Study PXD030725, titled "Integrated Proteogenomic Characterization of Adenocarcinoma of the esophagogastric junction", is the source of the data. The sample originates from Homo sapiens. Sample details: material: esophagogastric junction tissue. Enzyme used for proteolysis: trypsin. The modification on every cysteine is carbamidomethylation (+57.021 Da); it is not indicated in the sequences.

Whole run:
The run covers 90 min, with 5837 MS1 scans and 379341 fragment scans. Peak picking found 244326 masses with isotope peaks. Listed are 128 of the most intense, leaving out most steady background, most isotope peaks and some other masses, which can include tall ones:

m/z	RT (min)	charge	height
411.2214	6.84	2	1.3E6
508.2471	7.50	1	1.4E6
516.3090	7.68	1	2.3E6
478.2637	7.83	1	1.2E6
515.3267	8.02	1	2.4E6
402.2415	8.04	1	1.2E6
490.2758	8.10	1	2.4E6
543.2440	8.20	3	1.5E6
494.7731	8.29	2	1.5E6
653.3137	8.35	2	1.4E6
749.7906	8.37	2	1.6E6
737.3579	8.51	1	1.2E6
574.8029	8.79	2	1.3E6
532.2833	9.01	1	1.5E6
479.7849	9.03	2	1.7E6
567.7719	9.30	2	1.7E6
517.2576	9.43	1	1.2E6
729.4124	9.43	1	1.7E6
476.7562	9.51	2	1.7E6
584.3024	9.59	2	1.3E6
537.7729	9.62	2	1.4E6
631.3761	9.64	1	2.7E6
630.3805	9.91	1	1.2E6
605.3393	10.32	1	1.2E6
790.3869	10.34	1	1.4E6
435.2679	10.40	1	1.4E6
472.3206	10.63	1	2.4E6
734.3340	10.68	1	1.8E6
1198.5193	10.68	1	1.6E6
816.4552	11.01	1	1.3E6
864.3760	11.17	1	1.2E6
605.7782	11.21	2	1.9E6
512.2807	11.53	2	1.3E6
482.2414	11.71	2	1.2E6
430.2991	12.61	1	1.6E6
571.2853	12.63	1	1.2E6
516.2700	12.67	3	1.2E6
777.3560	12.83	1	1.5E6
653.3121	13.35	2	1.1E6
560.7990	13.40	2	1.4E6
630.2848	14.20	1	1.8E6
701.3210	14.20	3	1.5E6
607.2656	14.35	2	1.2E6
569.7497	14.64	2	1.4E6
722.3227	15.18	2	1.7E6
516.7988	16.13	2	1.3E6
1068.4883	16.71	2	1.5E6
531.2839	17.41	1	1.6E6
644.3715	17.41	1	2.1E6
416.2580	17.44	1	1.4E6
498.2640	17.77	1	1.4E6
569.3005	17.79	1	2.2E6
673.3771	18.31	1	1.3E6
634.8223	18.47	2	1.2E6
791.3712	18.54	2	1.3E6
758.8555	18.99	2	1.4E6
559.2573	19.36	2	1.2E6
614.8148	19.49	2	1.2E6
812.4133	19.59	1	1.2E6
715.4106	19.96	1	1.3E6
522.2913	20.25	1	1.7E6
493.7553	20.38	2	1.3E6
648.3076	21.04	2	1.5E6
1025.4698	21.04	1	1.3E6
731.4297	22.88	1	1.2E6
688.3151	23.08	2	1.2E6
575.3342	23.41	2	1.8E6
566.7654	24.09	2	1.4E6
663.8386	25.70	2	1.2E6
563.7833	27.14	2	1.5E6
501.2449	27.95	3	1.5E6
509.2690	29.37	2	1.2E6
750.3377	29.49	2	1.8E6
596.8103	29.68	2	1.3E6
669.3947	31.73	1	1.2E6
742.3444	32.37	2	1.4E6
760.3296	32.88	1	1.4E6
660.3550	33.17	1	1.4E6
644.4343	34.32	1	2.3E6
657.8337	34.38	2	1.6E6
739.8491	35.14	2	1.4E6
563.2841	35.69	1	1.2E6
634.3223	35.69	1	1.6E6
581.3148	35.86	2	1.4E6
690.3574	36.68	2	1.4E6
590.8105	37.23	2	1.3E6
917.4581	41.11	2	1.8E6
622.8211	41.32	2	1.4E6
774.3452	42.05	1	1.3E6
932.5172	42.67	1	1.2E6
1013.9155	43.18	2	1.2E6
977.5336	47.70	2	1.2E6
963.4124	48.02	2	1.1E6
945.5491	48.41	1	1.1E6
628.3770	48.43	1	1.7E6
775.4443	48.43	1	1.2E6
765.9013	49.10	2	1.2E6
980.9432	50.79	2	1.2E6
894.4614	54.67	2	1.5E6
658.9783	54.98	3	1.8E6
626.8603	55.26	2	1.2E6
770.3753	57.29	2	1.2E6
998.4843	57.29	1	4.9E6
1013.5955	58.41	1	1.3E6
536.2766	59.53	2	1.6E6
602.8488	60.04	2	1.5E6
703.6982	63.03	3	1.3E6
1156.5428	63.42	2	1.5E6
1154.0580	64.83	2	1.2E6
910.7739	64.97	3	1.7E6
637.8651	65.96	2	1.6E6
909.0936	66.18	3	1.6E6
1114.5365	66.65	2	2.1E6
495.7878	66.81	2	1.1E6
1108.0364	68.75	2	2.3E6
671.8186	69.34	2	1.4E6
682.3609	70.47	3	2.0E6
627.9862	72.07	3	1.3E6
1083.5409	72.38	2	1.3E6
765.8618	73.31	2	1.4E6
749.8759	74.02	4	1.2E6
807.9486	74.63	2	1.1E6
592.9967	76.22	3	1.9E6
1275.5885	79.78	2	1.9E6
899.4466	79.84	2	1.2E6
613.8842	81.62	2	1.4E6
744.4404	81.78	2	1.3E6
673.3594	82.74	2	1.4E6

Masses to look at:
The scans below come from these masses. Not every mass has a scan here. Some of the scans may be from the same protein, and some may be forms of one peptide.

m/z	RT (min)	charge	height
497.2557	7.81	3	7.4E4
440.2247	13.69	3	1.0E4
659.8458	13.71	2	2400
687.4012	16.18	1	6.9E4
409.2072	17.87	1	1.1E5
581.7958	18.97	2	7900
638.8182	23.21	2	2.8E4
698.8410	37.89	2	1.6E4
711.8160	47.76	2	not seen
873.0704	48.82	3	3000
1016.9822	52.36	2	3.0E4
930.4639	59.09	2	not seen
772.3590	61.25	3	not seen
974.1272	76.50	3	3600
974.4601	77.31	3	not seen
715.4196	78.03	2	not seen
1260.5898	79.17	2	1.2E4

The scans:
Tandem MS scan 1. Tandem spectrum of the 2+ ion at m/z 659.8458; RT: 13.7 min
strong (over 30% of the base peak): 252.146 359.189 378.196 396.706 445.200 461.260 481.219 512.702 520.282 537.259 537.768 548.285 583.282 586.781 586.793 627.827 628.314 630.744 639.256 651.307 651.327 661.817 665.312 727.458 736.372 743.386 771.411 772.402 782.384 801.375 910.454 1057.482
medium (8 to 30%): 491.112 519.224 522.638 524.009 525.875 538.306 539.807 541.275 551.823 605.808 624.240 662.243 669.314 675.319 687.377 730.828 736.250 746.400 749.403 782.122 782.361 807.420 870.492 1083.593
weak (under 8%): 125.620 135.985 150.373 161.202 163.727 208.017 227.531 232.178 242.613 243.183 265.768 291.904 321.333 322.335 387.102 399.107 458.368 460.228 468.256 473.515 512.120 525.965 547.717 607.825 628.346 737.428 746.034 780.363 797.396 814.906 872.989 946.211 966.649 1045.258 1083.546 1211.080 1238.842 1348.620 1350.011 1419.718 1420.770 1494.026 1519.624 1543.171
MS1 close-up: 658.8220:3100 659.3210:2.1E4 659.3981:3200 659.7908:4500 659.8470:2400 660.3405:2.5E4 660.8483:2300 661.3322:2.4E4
Potential peptides: {"RYEVPHQYVK": "95%"}
Fragment matches:
y6: 771.411
y7 +V: 870.492
b4: 548.285
b6 +PH: 782.384
b7 +Q: 910.454
b8(2+) +Y: 537.259
b9(2+) +V: 586.793
y4-NH3: 520.282
b5-NH3: 628.314
precursor-NH3(2+): 651.327

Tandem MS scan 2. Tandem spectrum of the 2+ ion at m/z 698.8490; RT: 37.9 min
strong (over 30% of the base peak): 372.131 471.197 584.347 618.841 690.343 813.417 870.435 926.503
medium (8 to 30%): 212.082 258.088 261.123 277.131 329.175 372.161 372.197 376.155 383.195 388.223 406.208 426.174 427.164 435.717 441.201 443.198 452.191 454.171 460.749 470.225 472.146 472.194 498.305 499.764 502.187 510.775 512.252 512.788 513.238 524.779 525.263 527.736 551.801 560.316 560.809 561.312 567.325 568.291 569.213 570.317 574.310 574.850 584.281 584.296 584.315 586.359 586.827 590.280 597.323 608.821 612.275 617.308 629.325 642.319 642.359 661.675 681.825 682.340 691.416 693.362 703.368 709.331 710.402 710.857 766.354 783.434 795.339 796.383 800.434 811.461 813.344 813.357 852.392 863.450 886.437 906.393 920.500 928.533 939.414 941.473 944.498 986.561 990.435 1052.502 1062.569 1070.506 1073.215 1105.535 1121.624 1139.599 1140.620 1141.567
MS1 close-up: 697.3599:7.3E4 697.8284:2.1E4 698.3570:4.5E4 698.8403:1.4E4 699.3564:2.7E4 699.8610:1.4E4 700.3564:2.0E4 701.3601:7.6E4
Potential peptides: {"CPNVLNDPVNVR": "99%"}
Fragment matches:
y3 +NVR: 388.223
y5 +PV: 584.347
y7 +ND: 813.417
y8 +L: 926.503
y10 +NV: 1139.599
y10(2+): 570.317
y11(2+) +P: 618.841
b2 +CP: 258.088
b3 +N: 372.131
b4 +V: 471.197
b5 +L: 584.281
b7 +ND: 813.357
y5-NH3: 567.325
y6-NH3: 682.340
y7-NH3: 796.383
y10-H2O: 1121.624
y10-H2O(2+): 561.312
b4-NH3: 454.171
b7-H2O: 795.339
precursor-NH3(2+): 690.343

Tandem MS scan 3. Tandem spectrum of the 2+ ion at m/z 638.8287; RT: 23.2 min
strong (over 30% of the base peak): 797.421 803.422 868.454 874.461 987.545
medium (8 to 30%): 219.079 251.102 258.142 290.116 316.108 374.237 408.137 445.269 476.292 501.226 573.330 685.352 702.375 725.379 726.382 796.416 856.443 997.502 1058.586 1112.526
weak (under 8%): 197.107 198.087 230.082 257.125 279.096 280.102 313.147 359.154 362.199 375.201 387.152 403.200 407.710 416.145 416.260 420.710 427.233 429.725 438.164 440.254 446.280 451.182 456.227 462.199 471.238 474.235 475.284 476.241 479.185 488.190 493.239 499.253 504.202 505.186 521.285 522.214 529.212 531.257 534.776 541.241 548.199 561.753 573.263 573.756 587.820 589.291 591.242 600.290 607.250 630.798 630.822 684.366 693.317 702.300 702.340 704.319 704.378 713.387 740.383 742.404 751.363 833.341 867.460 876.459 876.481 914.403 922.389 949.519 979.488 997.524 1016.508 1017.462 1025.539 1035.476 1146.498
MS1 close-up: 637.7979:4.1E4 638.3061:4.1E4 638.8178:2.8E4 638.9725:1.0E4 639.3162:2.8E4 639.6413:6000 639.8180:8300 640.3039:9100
Potential peptides: {"SMAIATEQAVQK": "99%"}
Fragment matches:
y3 +VQK: 374.237
y4 +A: 445.269
y5 +Q: 573.330
y6 +E: 702.375
y7 +T: 803.422
y8 +A: 874.461
y9 +I: 987.545
y10 +A: 1058.586
b2 +SM: 219.079
b3 +A: 290.116
b4 +I: 403.200
b5 +A: 474.235
b7 +TE: 704.319
y2-NH3: 258.142
y6-H2O: 684.366
y6-NH3: 685.352
y8-H2O: 856.443
y10-NH3(2+): 521.285
b5-H2O: 456.227
b11-H2O: 1112.526
a4: 375.201
int(TEQ): 359.154

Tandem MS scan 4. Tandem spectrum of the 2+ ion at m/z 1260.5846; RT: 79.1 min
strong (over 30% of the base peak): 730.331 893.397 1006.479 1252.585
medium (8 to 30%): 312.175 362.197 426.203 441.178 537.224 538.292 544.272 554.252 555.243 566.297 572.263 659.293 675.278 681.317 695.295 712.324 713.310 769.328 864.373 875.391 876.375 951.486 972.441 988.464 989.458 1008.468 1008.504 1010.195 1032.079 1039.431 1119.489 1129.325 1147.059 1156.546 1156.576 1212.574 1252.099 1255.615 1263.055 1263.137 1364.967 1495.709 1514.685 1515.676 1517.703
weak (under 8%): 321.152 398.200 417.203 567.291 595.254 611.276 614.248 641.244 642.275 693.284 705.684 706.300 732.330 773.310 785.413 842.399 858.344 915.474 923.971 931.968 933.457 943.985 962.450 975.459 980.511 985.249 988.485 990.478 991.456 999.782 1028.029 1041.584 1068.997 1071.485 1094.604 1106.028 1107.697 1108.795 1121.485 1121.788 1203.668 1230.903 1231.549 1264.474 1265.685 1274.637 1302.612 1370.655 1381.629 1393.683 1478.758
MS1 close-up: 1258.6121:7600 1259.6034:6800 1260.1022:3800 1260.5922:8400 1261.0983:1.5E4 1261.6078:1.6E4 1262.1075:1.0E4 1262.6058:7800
Potential peptides: {"QGADTVSAYIPDAIWYDYESGAK": "90%"}
Fragment matches:
y4: 362.197
y7 +DYE: 769.328
y10 +IWY: 1231.549
y11 +A: 1302.612
y13 +PD: 1514.685
b6: 572.263
b7 +S: 659.293
b8 +A: 730.331
b9 +Y: 893.397
b10 +I: 1006.479
b6-H2O: 554.252
b6-NH3: 555.243
b7-NH3: 642.275
b8-H2O: 712.324
b8-NH3: 713.310
b9-H2O: 875.391
b9-NH3: 876.375
b10-H2O: 988.464
b10-NH3: 989.458
a6: 544.272
y13 13C: 1515.676
Probably mixed in: VHTVEDYQAIVDAEWNILYDK, charge 2, m/z 1261.11; its peaks: b6 681.317, y7 951.486, b8 972.441, b11 1255.615, b12 1370.655

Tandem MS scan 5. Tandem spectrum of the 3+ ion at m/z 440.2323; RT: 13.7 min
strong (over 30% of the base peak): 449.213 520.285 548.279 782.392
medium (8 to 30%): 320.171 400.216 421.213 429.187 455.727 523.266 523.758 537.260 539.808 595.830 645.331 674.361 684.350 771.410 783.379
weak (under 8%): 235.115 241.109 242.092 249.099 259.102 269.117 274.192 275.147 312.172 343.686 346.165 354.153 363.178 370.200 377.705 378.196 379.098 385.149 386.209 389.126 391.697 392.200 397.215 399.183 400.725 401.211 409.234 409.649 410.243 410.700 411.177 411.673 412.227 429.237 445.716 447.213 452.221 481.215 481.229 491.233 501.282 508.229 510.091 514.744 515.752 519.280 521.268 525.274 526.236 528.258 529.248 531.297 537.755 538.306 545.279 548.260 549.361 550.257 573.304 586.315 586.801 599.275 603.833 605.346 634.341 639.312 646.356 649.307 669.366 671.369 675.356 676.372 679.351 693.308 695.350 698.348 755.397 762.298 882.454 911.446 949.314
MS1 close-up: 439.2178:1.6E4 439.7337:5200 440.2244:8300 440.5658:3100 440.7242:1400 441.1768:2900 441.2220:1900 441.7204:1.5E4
Same neutral mass as scan 1, at another charge and at about the same time. The peaks in common include scan 1's b4, b6, b8(2+), b9(2+) and y6.
Potential peptides: {"RYEVPHQYVK": "99%"}
Fragment matches:
y5: 674.361
y6 +P: 771.410
y6(2+): 386.209
b2 +RY: 320.171
b3 +E: 449.213
b4 +V: 548.279
b5 +P: 645.331
b6 +H: 782.392
b6(2+): 391.697
b7(2+) +Q: 455.727
b8(2+) +Y: 537.260
b9(2+) +V: 586.801
b7-NH3(2+): 447.213
b8-H2O(2+): 528.258
a3: 421.213
a4: 520.285
int(PHQ): 363.178
int(HQY): 429.187
int(PHQY): 526.236

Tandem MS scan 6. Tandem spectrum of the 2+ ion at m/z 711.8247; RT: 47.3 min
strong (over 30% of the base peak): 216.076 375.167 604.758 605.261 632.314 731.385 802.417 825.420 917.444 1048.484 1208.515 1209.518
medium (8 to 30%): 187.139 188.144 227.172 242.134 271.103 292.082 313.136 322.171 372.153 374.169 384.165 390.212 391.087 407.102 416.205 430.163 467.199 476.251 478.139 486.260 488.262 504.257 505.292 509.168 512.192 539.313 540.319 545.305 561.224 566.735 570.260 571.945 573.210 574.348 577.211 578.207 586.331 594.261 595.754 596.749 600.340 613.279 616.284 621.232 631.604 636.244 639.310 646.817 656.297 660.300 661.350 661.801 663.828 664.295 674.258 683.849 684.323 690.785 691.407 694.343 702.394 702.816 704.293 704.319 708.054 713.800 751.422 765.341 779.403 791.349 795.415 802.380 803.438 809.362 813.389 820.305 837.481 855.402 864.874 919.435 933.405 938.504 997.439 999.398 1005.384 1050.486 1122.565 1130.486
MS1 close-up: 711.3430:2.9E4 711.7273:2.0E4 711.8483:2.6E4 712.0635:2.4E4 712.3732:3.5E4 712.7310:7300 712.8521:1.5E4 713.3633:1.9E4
Potential peptides: {"TICMDAVQNWGK": "99%"}
Fragment matches:
y3 +WGK: 390.212
y4 +N: 504.257
y5 +Q: 632.314
y6 +V: 731.385
y7 +A: 802.417
y8 +D: 917.444
y9 +M: 1048.484
y10 +C: 1208.515
y10(2+): 604.758
b3 +TIC: 375.167
b5 +MD: 621.232
b7 +AV: 791.349
y10-H2O(2+): 595.754
b6-H2O: 674.258
precursor-H2O(2+): 702.816
int(CMD): 407.102
int(CMDA): 478.139
y10(2+) 13C: 605.261
y10 13C: 1209.518

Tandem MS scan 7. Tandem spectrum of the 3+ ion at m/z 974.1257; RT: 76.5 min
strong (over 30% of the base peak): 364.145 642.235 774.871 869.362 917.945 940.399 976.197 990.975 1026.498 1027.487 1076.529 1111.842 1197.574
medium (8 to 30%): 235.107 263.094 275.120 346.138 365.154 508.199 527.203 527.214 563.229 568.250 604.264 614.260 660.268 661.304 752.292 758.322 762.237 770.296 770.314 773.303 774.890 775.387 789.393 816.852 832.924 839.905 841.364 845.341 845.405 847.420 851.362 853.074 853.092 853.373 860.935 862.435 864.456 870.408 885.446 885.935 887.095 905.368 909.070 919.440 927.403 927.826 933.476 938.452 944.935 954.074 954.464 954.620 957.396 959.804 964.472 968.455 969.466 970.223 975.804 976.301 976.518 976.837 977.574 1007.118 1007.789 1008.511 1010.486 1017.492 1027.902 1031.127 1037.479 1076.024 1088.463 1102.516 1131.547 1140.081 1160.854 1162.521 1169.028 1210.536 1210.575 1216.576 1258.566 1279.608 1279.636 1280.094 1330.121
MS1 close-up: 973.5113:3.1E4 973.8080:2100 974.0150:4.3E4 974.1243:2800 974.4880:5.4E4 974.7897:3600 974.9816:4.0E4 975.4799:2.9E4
Potential peptides: {"DFTYDQVAFN[Deamidated]GLPQFVQDLHDHGQK": "50%", "none of these": "50%"}
Fragment matches:
y13(2+): 774.890
y17(2+): 990.975
y18(2+) +A: 1026.498
y19(2+) +V: 1076.024
y20(2+) +Q: 1140.081
y21(2+) +D: 1197.574
y22(3+) +Y: 853.074
b3 +DFT: 364.145
b4 +Y: 527.214
b5 +D: 642.235
b6 +Q: 770.296
b7 +V: 869.362
b8 +A: 940.399
b20(2+): 1169.028
y18-H2O(2+): 1017.492
y20-NH3(2+): 1131.547
b3-H2O: 346.138
b6-H2O: 752.292
b7-H2O: 851.362
a2: 235.107
a7: 841.364
precursor-NH3(3+): 968.455
int(TYDQ): 508.199
y13(2+) 13C: 775.387

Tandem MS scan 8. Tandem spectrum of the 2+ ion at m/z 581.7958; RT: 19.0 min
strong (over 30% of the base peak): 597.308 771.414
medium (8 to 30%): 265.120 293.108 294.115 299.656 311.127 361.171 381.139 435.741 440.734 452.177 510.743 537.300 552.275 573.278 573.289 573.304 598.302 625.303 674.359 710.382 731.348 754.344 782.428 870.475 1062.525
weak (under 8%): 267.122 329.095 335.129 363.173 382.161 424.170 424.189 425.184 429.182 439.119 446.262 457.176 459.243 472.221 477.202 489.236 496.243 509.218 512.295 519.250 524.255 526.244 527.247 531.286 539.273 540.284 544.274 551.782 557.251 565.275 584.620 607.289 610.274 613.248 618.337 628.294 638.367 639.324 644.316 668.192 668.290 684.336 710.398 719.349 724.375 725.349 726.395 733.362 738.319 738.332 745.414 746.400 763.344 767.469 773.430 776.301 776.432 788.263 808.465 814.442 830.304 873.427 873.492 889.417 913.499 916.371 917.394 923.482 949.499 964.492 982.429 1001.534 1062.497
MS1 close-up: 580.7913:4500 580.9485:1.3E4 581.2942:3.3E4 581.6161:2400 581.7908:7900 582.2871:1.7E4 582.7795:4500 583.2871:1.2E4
Relative to scan 5, the neutral mass is about 156.10 Da lighter. Recurring here: scan 5's y5 and y6. Shifted by that mass: that scan's b3 to 293.108 (b2 here), b5 to 489.236 (b4 here).
Potential peptides: {"YEVPHQYVK": "99%"}
Fragment matches:
y4: 537.300
y5 +H: 674.359
y6 +P: 771.414
y7 +V: 870.475
y7(2+): 435.741
b2 +YE: 293.108
b4 +VP: 489.236
b6 +HQ: 754.344
b7 +Y: 917.394
a2: 265.120
a7: 889.417
precursor-NH3(2+): 573.289
int(PHQ): 363.173
int(HQY): 429.182
int(PHQYV): 625.303

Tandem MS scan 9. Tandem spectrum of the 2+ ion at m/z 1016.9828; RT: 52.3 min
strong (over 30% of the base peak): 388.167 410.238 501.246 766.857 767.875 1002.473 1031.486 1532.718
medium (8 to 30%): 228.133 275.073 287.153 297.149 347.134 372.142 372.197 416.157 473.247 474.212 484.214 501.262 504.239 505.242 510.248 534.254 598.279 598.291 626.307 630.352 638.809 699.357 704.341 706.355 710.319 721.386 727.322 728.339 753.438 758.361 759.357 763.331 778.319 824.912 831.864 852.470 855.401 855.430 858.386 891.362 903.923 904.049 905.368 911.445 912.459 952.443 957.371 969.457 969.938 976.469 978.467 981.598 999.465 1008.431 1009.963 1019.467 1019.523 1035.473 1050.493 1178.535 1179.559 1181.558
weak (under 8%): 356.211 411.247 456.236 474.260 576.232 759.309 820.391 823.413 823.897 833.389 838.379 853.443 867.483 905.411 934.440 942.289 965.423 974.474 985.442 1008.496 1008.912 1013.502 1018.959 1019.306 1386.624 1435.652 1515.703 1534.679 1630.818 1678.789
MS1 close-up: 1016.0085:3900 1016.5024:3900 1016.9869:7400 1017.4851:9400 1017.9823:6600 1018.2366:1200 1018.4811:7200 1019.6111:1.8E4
Potential peptides: {"INCIPEQFPTEGICAQR": "99%"}
Fragment matches:
y4: 534.254
y6 +GI: 704.341
y7 +E: 833.389
y8 +T: 934.440
y9 +P: 1031.486
y12 +EQF: 1435.652
y13 +P: 1532.718
y13(2+): 766.857
y14(2+) +I: 823.413
b2 +IN: 228.133
b3 +C: 388.167
b4 +I: 501.246
b5 +P: 598.291
b7 +EQ: 855.401
b8 +F: 1002.473
b12: 1386.624
y9-H2O: 1013.502
y13-NH3: 1515.703
y13-NH3(2+): 758.361
b4-NH3: 484.214
b6-NH3: 710.319
b7-NH3: 838.379
b8-NH3: 985.442
a8: 974.474

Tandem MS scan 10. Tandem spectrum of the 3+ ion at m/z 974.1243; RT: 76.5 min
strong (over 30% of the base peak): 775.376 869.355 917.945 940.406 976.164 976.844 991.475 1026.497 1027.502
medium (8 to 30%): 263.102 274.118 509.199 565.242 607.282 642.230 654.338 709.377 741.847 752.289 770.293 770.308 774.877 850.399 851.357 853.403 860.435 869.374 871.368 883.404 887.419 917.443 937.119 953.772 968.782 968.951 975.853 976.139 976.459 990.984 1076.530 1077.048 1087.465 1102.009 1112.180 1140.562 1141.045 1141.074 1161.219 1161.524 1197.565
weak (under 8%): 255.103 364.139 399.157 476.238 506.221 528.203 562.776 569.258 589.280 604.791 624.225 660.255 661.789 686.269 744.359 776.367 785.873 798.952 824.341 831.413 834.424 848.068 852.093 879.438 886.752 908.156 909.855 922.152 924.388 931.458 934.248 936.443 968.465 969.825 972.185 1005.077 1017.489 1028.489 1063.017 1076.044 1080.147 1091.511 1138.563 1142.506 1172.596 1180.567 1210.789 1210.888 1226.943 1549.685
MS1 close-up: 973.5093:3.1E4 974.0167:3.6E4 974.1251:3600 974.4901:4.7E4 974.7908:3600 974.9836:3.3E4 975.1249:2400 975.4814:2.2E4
Potential peptides: {"DFTYDQVAFNGLPQFVQ[Deamidated]DLHDHGQK": "35%", "DFTYDQVAFN[Deamidated]GLPQFVQDLHDHGQK": "35%", "DFTYDQVAFNGLPQ[Deamidated]FVQDLHDHGQK": "5%", "none of these": "25%"}
The site of the modification is ambiguous.
Fragment matches, taking the likeliest candidate:
y7: 834.424
y10(2+) +VQ[Deamidated]D: 589.280
y13(2+) +PQF: 775.376
y15(2+) +GL: 860.435
y16(2+) +N: 917.443
y17(2+) +F: 990.984
y18(2+) +A: 1026.497
y19(2+) +V: 1076.044
y21(2+) +DQ: 1197.565
y23(3+) +TY: 886.752
b2 +DF: 263.102
b5 +TYD: 642.230
b6 +Q: 770.293
b7 +V: 869.374
b8 +A: 940.406
b9 +F: 1087.465
y18-H2O(2+): 1017.489
b4-H2O: 509.199
b5-H2O: 624.225
b6-H2O: 752.289
b7-H2O: 851.357
precursor-NH3(3+): 968.465
int(YDQV): 506.221
y16(2+) 13C: 917.945

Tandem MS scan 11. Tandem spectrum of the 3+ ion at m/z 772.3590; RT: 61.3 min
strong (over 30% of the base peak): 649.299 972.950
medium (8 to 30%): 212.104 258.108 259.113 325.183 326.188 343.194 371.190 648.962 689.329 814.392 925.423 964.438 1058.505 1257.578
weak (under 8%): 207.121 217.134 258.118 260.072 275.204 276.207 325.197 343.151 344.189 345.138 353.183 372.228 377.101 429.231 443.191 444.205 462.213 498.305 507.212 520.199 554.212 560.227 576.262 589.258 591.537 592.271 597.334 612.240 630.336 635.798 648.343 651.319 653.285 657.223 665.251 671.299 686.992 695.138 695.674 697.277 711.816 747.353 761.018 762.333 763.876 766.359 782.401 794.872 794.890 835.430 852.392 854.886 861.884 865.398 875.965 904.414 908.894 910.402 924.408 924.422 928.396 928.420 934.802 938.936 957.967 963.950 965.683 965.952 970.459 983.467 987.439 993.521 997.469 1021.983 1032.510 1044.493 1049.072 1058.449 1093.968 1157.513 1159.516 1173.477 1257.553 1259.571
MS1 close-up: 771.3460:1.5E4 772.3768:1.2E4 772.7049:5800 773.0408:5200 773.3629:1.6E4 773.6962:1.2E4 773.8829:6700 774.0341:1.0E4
Potential peptides: {"EAGIPFDTQVTDIDYMEDKK": "90%"}
Fragment matches:
y2 +KK: 275.204
y7: 928.420
y10 +TDI: 1257.578
y15(2+): 924.422
y16(2+) +P: 972.950
b3 +EAG: 258.108
b4 +I: 371.190
b10: 1058.505
y3-H2O: 372.228
y7-H2O: 910.402
y16-H2O(2+): 963.950
y16-NH3(2+): 964.438
b4-H2O: 353.183
b12-NH3: 1257.553
a4: 343.194
precursor-H2O(3+): 766.359
int(DTQ): 345.138
int(VTDI): 429.231
int(DTQV): 444.205
int(PFDTQ): 589.258

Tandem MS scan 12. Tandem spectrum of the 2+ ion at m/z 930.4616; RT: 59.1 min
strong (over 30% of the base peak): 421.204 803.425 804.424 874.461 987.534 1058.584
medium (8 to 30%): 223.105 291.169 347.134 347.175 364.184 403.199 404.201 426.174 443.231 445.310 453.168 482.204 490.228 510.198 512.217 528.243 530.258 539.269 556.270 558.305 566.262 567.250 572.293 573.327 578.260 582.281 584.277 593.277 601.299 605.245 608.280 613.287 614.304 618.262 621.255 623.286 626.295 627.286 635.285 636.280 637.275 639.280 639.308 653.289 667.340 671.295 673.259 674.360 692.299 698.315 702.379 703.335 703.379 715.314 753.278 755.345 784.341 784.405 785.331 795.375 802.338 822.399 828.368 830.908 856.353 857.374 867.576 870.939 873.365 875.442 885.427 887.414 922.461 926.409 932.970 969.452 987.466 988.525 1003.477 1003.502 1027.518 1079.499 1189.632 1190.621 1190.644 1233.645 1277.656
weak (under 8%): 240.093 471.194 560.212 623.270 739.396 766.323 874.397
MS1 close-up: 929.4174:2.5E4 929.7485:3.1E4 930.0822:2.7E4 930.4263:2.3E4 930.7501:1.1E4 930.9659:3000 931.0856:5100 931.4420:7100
Compared with scan 3, the neutral mass is about 583.27 Da heavier. Recurring here: scan 3's y5, y6, y7, y8, y9 and y10. Shifted by that mass: that scan's b2 to 802.338 (b7 here), b3 to 873.365 (b8 here).
Potential peptides: {"SLYGYSMAIATEQAVQK": "99%"}
Fragment matches:
y5: 573.327
y6 +E: 702.379
y7 +T: 803.425
y8 +A: 874.461
y9 +I: 987.534
y10 +A: 1058.584
y11 +M: 1189.632
b3 +SLY: 364.184
b4 +G: 421.204
b5 +Y: 584.277
b6 +S: 671.295
b7 +M: 802.338
b8 +A: 873.365
b4-H2O: 403.199
b5-H2O: 566.262
b6-H2O: 653.289
b7-H2O: 784.341
a5: 556.270
y11 13C: 1190.644

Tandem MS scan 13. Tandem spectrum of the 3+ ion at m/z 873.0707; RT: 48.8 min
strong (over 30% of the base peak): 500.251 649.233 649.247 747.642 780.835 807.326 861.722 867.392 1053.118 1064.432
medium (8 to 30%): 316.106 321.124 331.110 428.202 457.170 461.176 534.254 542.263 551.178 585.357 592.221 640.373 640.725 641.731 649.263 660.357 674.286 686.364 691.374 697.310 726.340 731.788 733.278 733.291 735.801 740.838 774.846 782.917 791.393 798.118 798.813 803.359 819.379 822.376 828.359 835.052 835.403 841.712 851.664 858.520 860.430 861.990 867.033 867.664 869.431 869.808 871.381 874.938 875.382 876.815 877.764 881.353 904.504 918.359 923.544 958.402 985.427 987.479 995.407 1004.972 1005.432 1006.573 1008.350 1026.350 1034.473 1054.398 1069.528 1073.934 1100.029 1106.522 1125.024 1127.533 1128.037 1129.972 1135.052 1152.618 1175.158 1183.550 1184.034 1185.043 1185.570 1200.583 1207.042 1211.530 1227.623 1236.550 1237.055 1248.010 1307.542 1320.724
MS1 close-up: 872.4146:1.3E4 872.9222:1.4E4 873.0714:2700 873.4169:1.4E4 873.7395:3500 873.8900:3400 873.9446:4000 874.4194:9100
Potential peptides: {"NHNSDGYEHQDPAFFGQNSLLVK": "90%"}
Fragment matches:
y8: 858.520
y12: 1320.724
y21(2+): 1183.550
b9: 1054.398
b11(2+) +QD: 649.247
b13(2+) +PA: 733.291
b20(2+): 1129.972
b5-NH3: 551.178
b11-NH3(2+): 640.725
b19-H2O(2+): 1064.432
precursor-NH3(3+): 867.392

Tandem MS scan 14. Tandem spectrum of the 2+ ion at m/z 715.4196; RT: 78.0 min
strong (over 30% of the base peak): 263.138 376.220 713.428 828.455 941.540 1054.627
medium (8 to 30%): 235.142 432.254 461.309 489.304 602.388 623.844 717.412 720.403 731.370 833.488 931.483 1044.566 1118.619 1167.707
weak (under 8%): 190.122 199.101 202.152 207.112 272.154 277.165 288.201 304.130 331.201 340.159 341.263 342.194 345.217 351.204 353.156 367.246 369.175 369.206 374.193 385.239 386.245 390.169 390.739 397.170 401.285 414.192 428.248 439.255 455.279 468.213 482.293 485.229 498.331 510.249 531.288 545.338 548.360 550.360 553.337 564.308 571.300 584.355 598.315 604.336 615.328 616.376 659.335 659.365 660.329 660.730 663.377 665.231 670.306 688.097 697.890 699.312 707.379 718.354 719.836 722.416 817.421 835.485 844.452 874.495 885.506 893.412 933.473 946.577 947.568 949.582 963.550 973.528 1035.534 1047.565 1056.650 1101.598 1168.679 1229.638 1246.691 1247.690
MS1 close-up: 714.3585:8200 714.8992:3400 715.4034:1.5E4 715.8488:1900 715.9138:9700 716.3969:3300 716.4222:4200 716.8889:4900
Potential peptides: {"YVIILDPAISIGR": "99%"}
Fragment matches:
y4: 432.254
y5 +I: 545.338
y6 +A: 616.376
y7 +P: 713.428
y8 +D: 828.455
y9 +L: 941.540
y10 +I: 1054.627
y11 +I: 1167.707
y11(2+): 584.355
b2 +YV: 263.138
b3 +I: 376.220
b4 +I: 489.304
b5 +L: 602.388
b6 +D: 717.412
b8 +PA: 885.506
a2: 235.142
a4: 461.309
int(ILDP): 439.255
int(PAISI): 482.293

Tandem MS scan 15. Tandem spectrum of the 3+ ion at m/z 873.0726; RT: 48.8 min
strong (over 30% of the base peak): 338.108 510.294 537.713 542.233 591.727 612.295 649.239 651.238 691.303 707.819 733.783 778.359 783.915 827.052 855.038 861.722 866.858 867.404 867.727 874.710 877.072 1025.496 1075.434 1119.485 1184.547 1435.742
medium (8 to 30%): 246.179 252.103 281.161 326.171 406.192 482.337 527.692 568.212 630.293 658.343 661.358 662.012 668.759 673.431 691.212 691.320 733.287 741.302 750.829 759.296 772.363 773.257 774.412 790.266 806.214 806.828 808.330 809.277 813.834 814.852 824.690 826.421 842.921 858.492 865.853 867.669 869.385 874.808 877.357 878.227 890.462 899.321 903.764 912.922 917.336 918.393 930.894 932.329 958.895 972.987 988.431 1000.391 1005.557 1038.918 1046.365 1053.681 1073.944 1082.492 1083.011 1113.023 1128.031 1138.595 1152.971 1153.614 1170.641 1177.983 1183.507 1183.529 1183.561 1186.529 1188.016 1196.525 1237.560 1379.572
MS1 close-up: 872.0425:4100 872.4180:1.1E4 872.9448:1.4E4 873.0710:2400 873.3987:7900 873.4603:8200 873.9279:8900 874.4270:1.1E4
Same precursor as scan 13 and at about the same time. Shared peaks include scan 13's b11(2+), b13(2+) and y21(2+).
Potential peptides: {"NHNSDGYEHQDPAFFGQNSLLVK": "99%"}
Fragment matches:
y2 +VK: 246.179
y6: 673.431
y8 +GQ: 858.492
y9 +F: 1005.557
y13: 1435.742
y18(2+): 1025.496
y19(2+) +D: 1083.011
y21(2+) +NS: 1183.561
b2 +NH: 252.103
b5 +NSD: 568.212
b8 +GYE: 917.336
b9(2+) +H: 527.692
b10(2+) +Q: 591.727
b11(2+) +D: 649.239
b13(2+) +PA: 733.287
b14(2+) +F: 806.828
b21(2+): 1186.529
b8-H2O: 899.321
b21-NH3(2+): 1177.983
precursor-NH3(3+): 867.404

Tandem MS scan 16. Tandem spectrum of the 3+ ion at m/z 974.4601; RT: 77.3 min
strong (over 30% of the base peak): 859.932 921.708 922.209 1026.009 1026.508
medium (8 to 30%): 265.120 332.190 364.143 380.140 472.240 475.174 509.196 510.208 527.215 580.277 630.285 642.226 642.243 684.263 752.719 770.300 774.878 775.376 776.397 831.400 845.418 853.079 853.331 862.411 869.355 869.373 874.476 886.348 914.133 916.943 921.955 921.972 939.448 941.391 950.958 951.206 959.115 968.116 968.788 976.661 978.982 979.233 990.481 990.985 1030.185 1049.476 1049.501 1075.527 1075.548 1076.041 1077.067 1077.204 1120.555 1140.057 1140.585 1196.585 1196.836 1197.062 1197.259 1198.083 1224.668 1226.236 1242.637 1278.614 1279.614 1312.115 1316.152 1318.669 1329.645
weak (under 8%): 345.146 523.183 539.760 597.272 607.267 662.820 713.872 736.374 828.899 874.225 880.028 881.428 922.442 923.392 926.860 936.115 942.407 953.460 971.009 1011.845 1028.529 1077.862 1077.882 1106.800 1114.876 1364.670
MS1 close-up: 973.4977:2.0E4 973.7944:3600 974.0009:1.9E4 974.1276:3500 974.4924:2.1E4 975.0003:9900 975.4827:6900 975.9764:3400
Potential peptides: {"DFTYDQVAFNGLPQFVQDLHDHGQK as its M+2 isotope": "80%", "DFTYDQVAFN[Deamidated]GLPQFVQDLHDHGQK as its M+1 isotope": "10%"}
Either deamidation, or the instrument picked a heavier isotope.
Fragment matches, taking the likeliest candidate:
y3 +GQK: 332.190
y13(2+): 774.878
y15(2+) +GL: 859.932
y16(2+) +N: 916.943
y17(2+) +F: 990.481
y18(2+) +A: 1026.009
y19(2+) +V: 1075.548
y21(2+) +DQ: 1197.062
y22(2+) +Y: 1278.614
b4: 527.215
b5 +D: 642.243
b6 +Q: 770.300
b7 +V: 869.373
y10-NH3(2+): 580.277
b4-H2O: 509.196
b8-NH3: 923.392
precursor-NH3(3+): 968.116
y13(2+) 13C: 775.376
y17(2+) 13C: 990.985
y18(2+) 13C: 1026.508
y19(2+) 13C: 1076.041

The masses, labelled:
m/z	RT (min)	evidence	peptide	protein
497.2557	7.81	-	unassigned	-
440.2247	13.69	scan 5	RYEVPHQYVK	SI
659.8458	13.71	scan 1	RYEVPHQYVK	SI
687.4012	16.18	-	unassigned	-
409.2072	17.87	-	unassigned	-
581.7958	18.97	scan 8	YEVPHQYVK	SI
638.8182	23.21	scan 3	SMAIATEQAVQK	SI
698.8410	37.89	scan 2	CPNVLNDPVNVR	SI
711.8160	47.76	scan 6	TICMDAVQNWGK	SI
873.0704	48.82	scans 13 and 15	NHNSDGYEHQDPAFFGQNSLLVK	SI
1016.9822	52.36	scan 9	INCIPEQFPTEGICAQR	SI
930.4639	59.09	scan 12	SLYGYSMAIATEQAVQK	SI
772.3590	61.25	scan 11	EAGIPFDTQVTDIDYMEDKK	SI
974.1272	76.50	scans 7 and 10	DFTYDQVAFN[Deamidated]GLPQFVQDLHDHGQK (uncertain)	SI, if the peptide is right
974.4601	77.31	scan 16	DFTYDQVAFNGLPQFVQDLHDHGQK as its M+2 isotope (uncertain)	SI
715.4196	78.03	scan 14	YVIILDPAISIGR	SI
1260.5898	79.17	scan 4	QGADTVSAYIPDAIWYDYESGAK	SI

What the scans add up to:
- Scans 1, 2, 3, 4, 5, 6, 8, 9, 11, 12, 13, 14, 15 and 16: 12 peptides of Sucrase-isomaltase, intestinal (SI, P14410). These scans cover residues 63-91, 169-178, 377-434, 543-554, 560-576, 661-683 and 748-770 of its 1827 residues. Scans 7 and 10 may belong here too.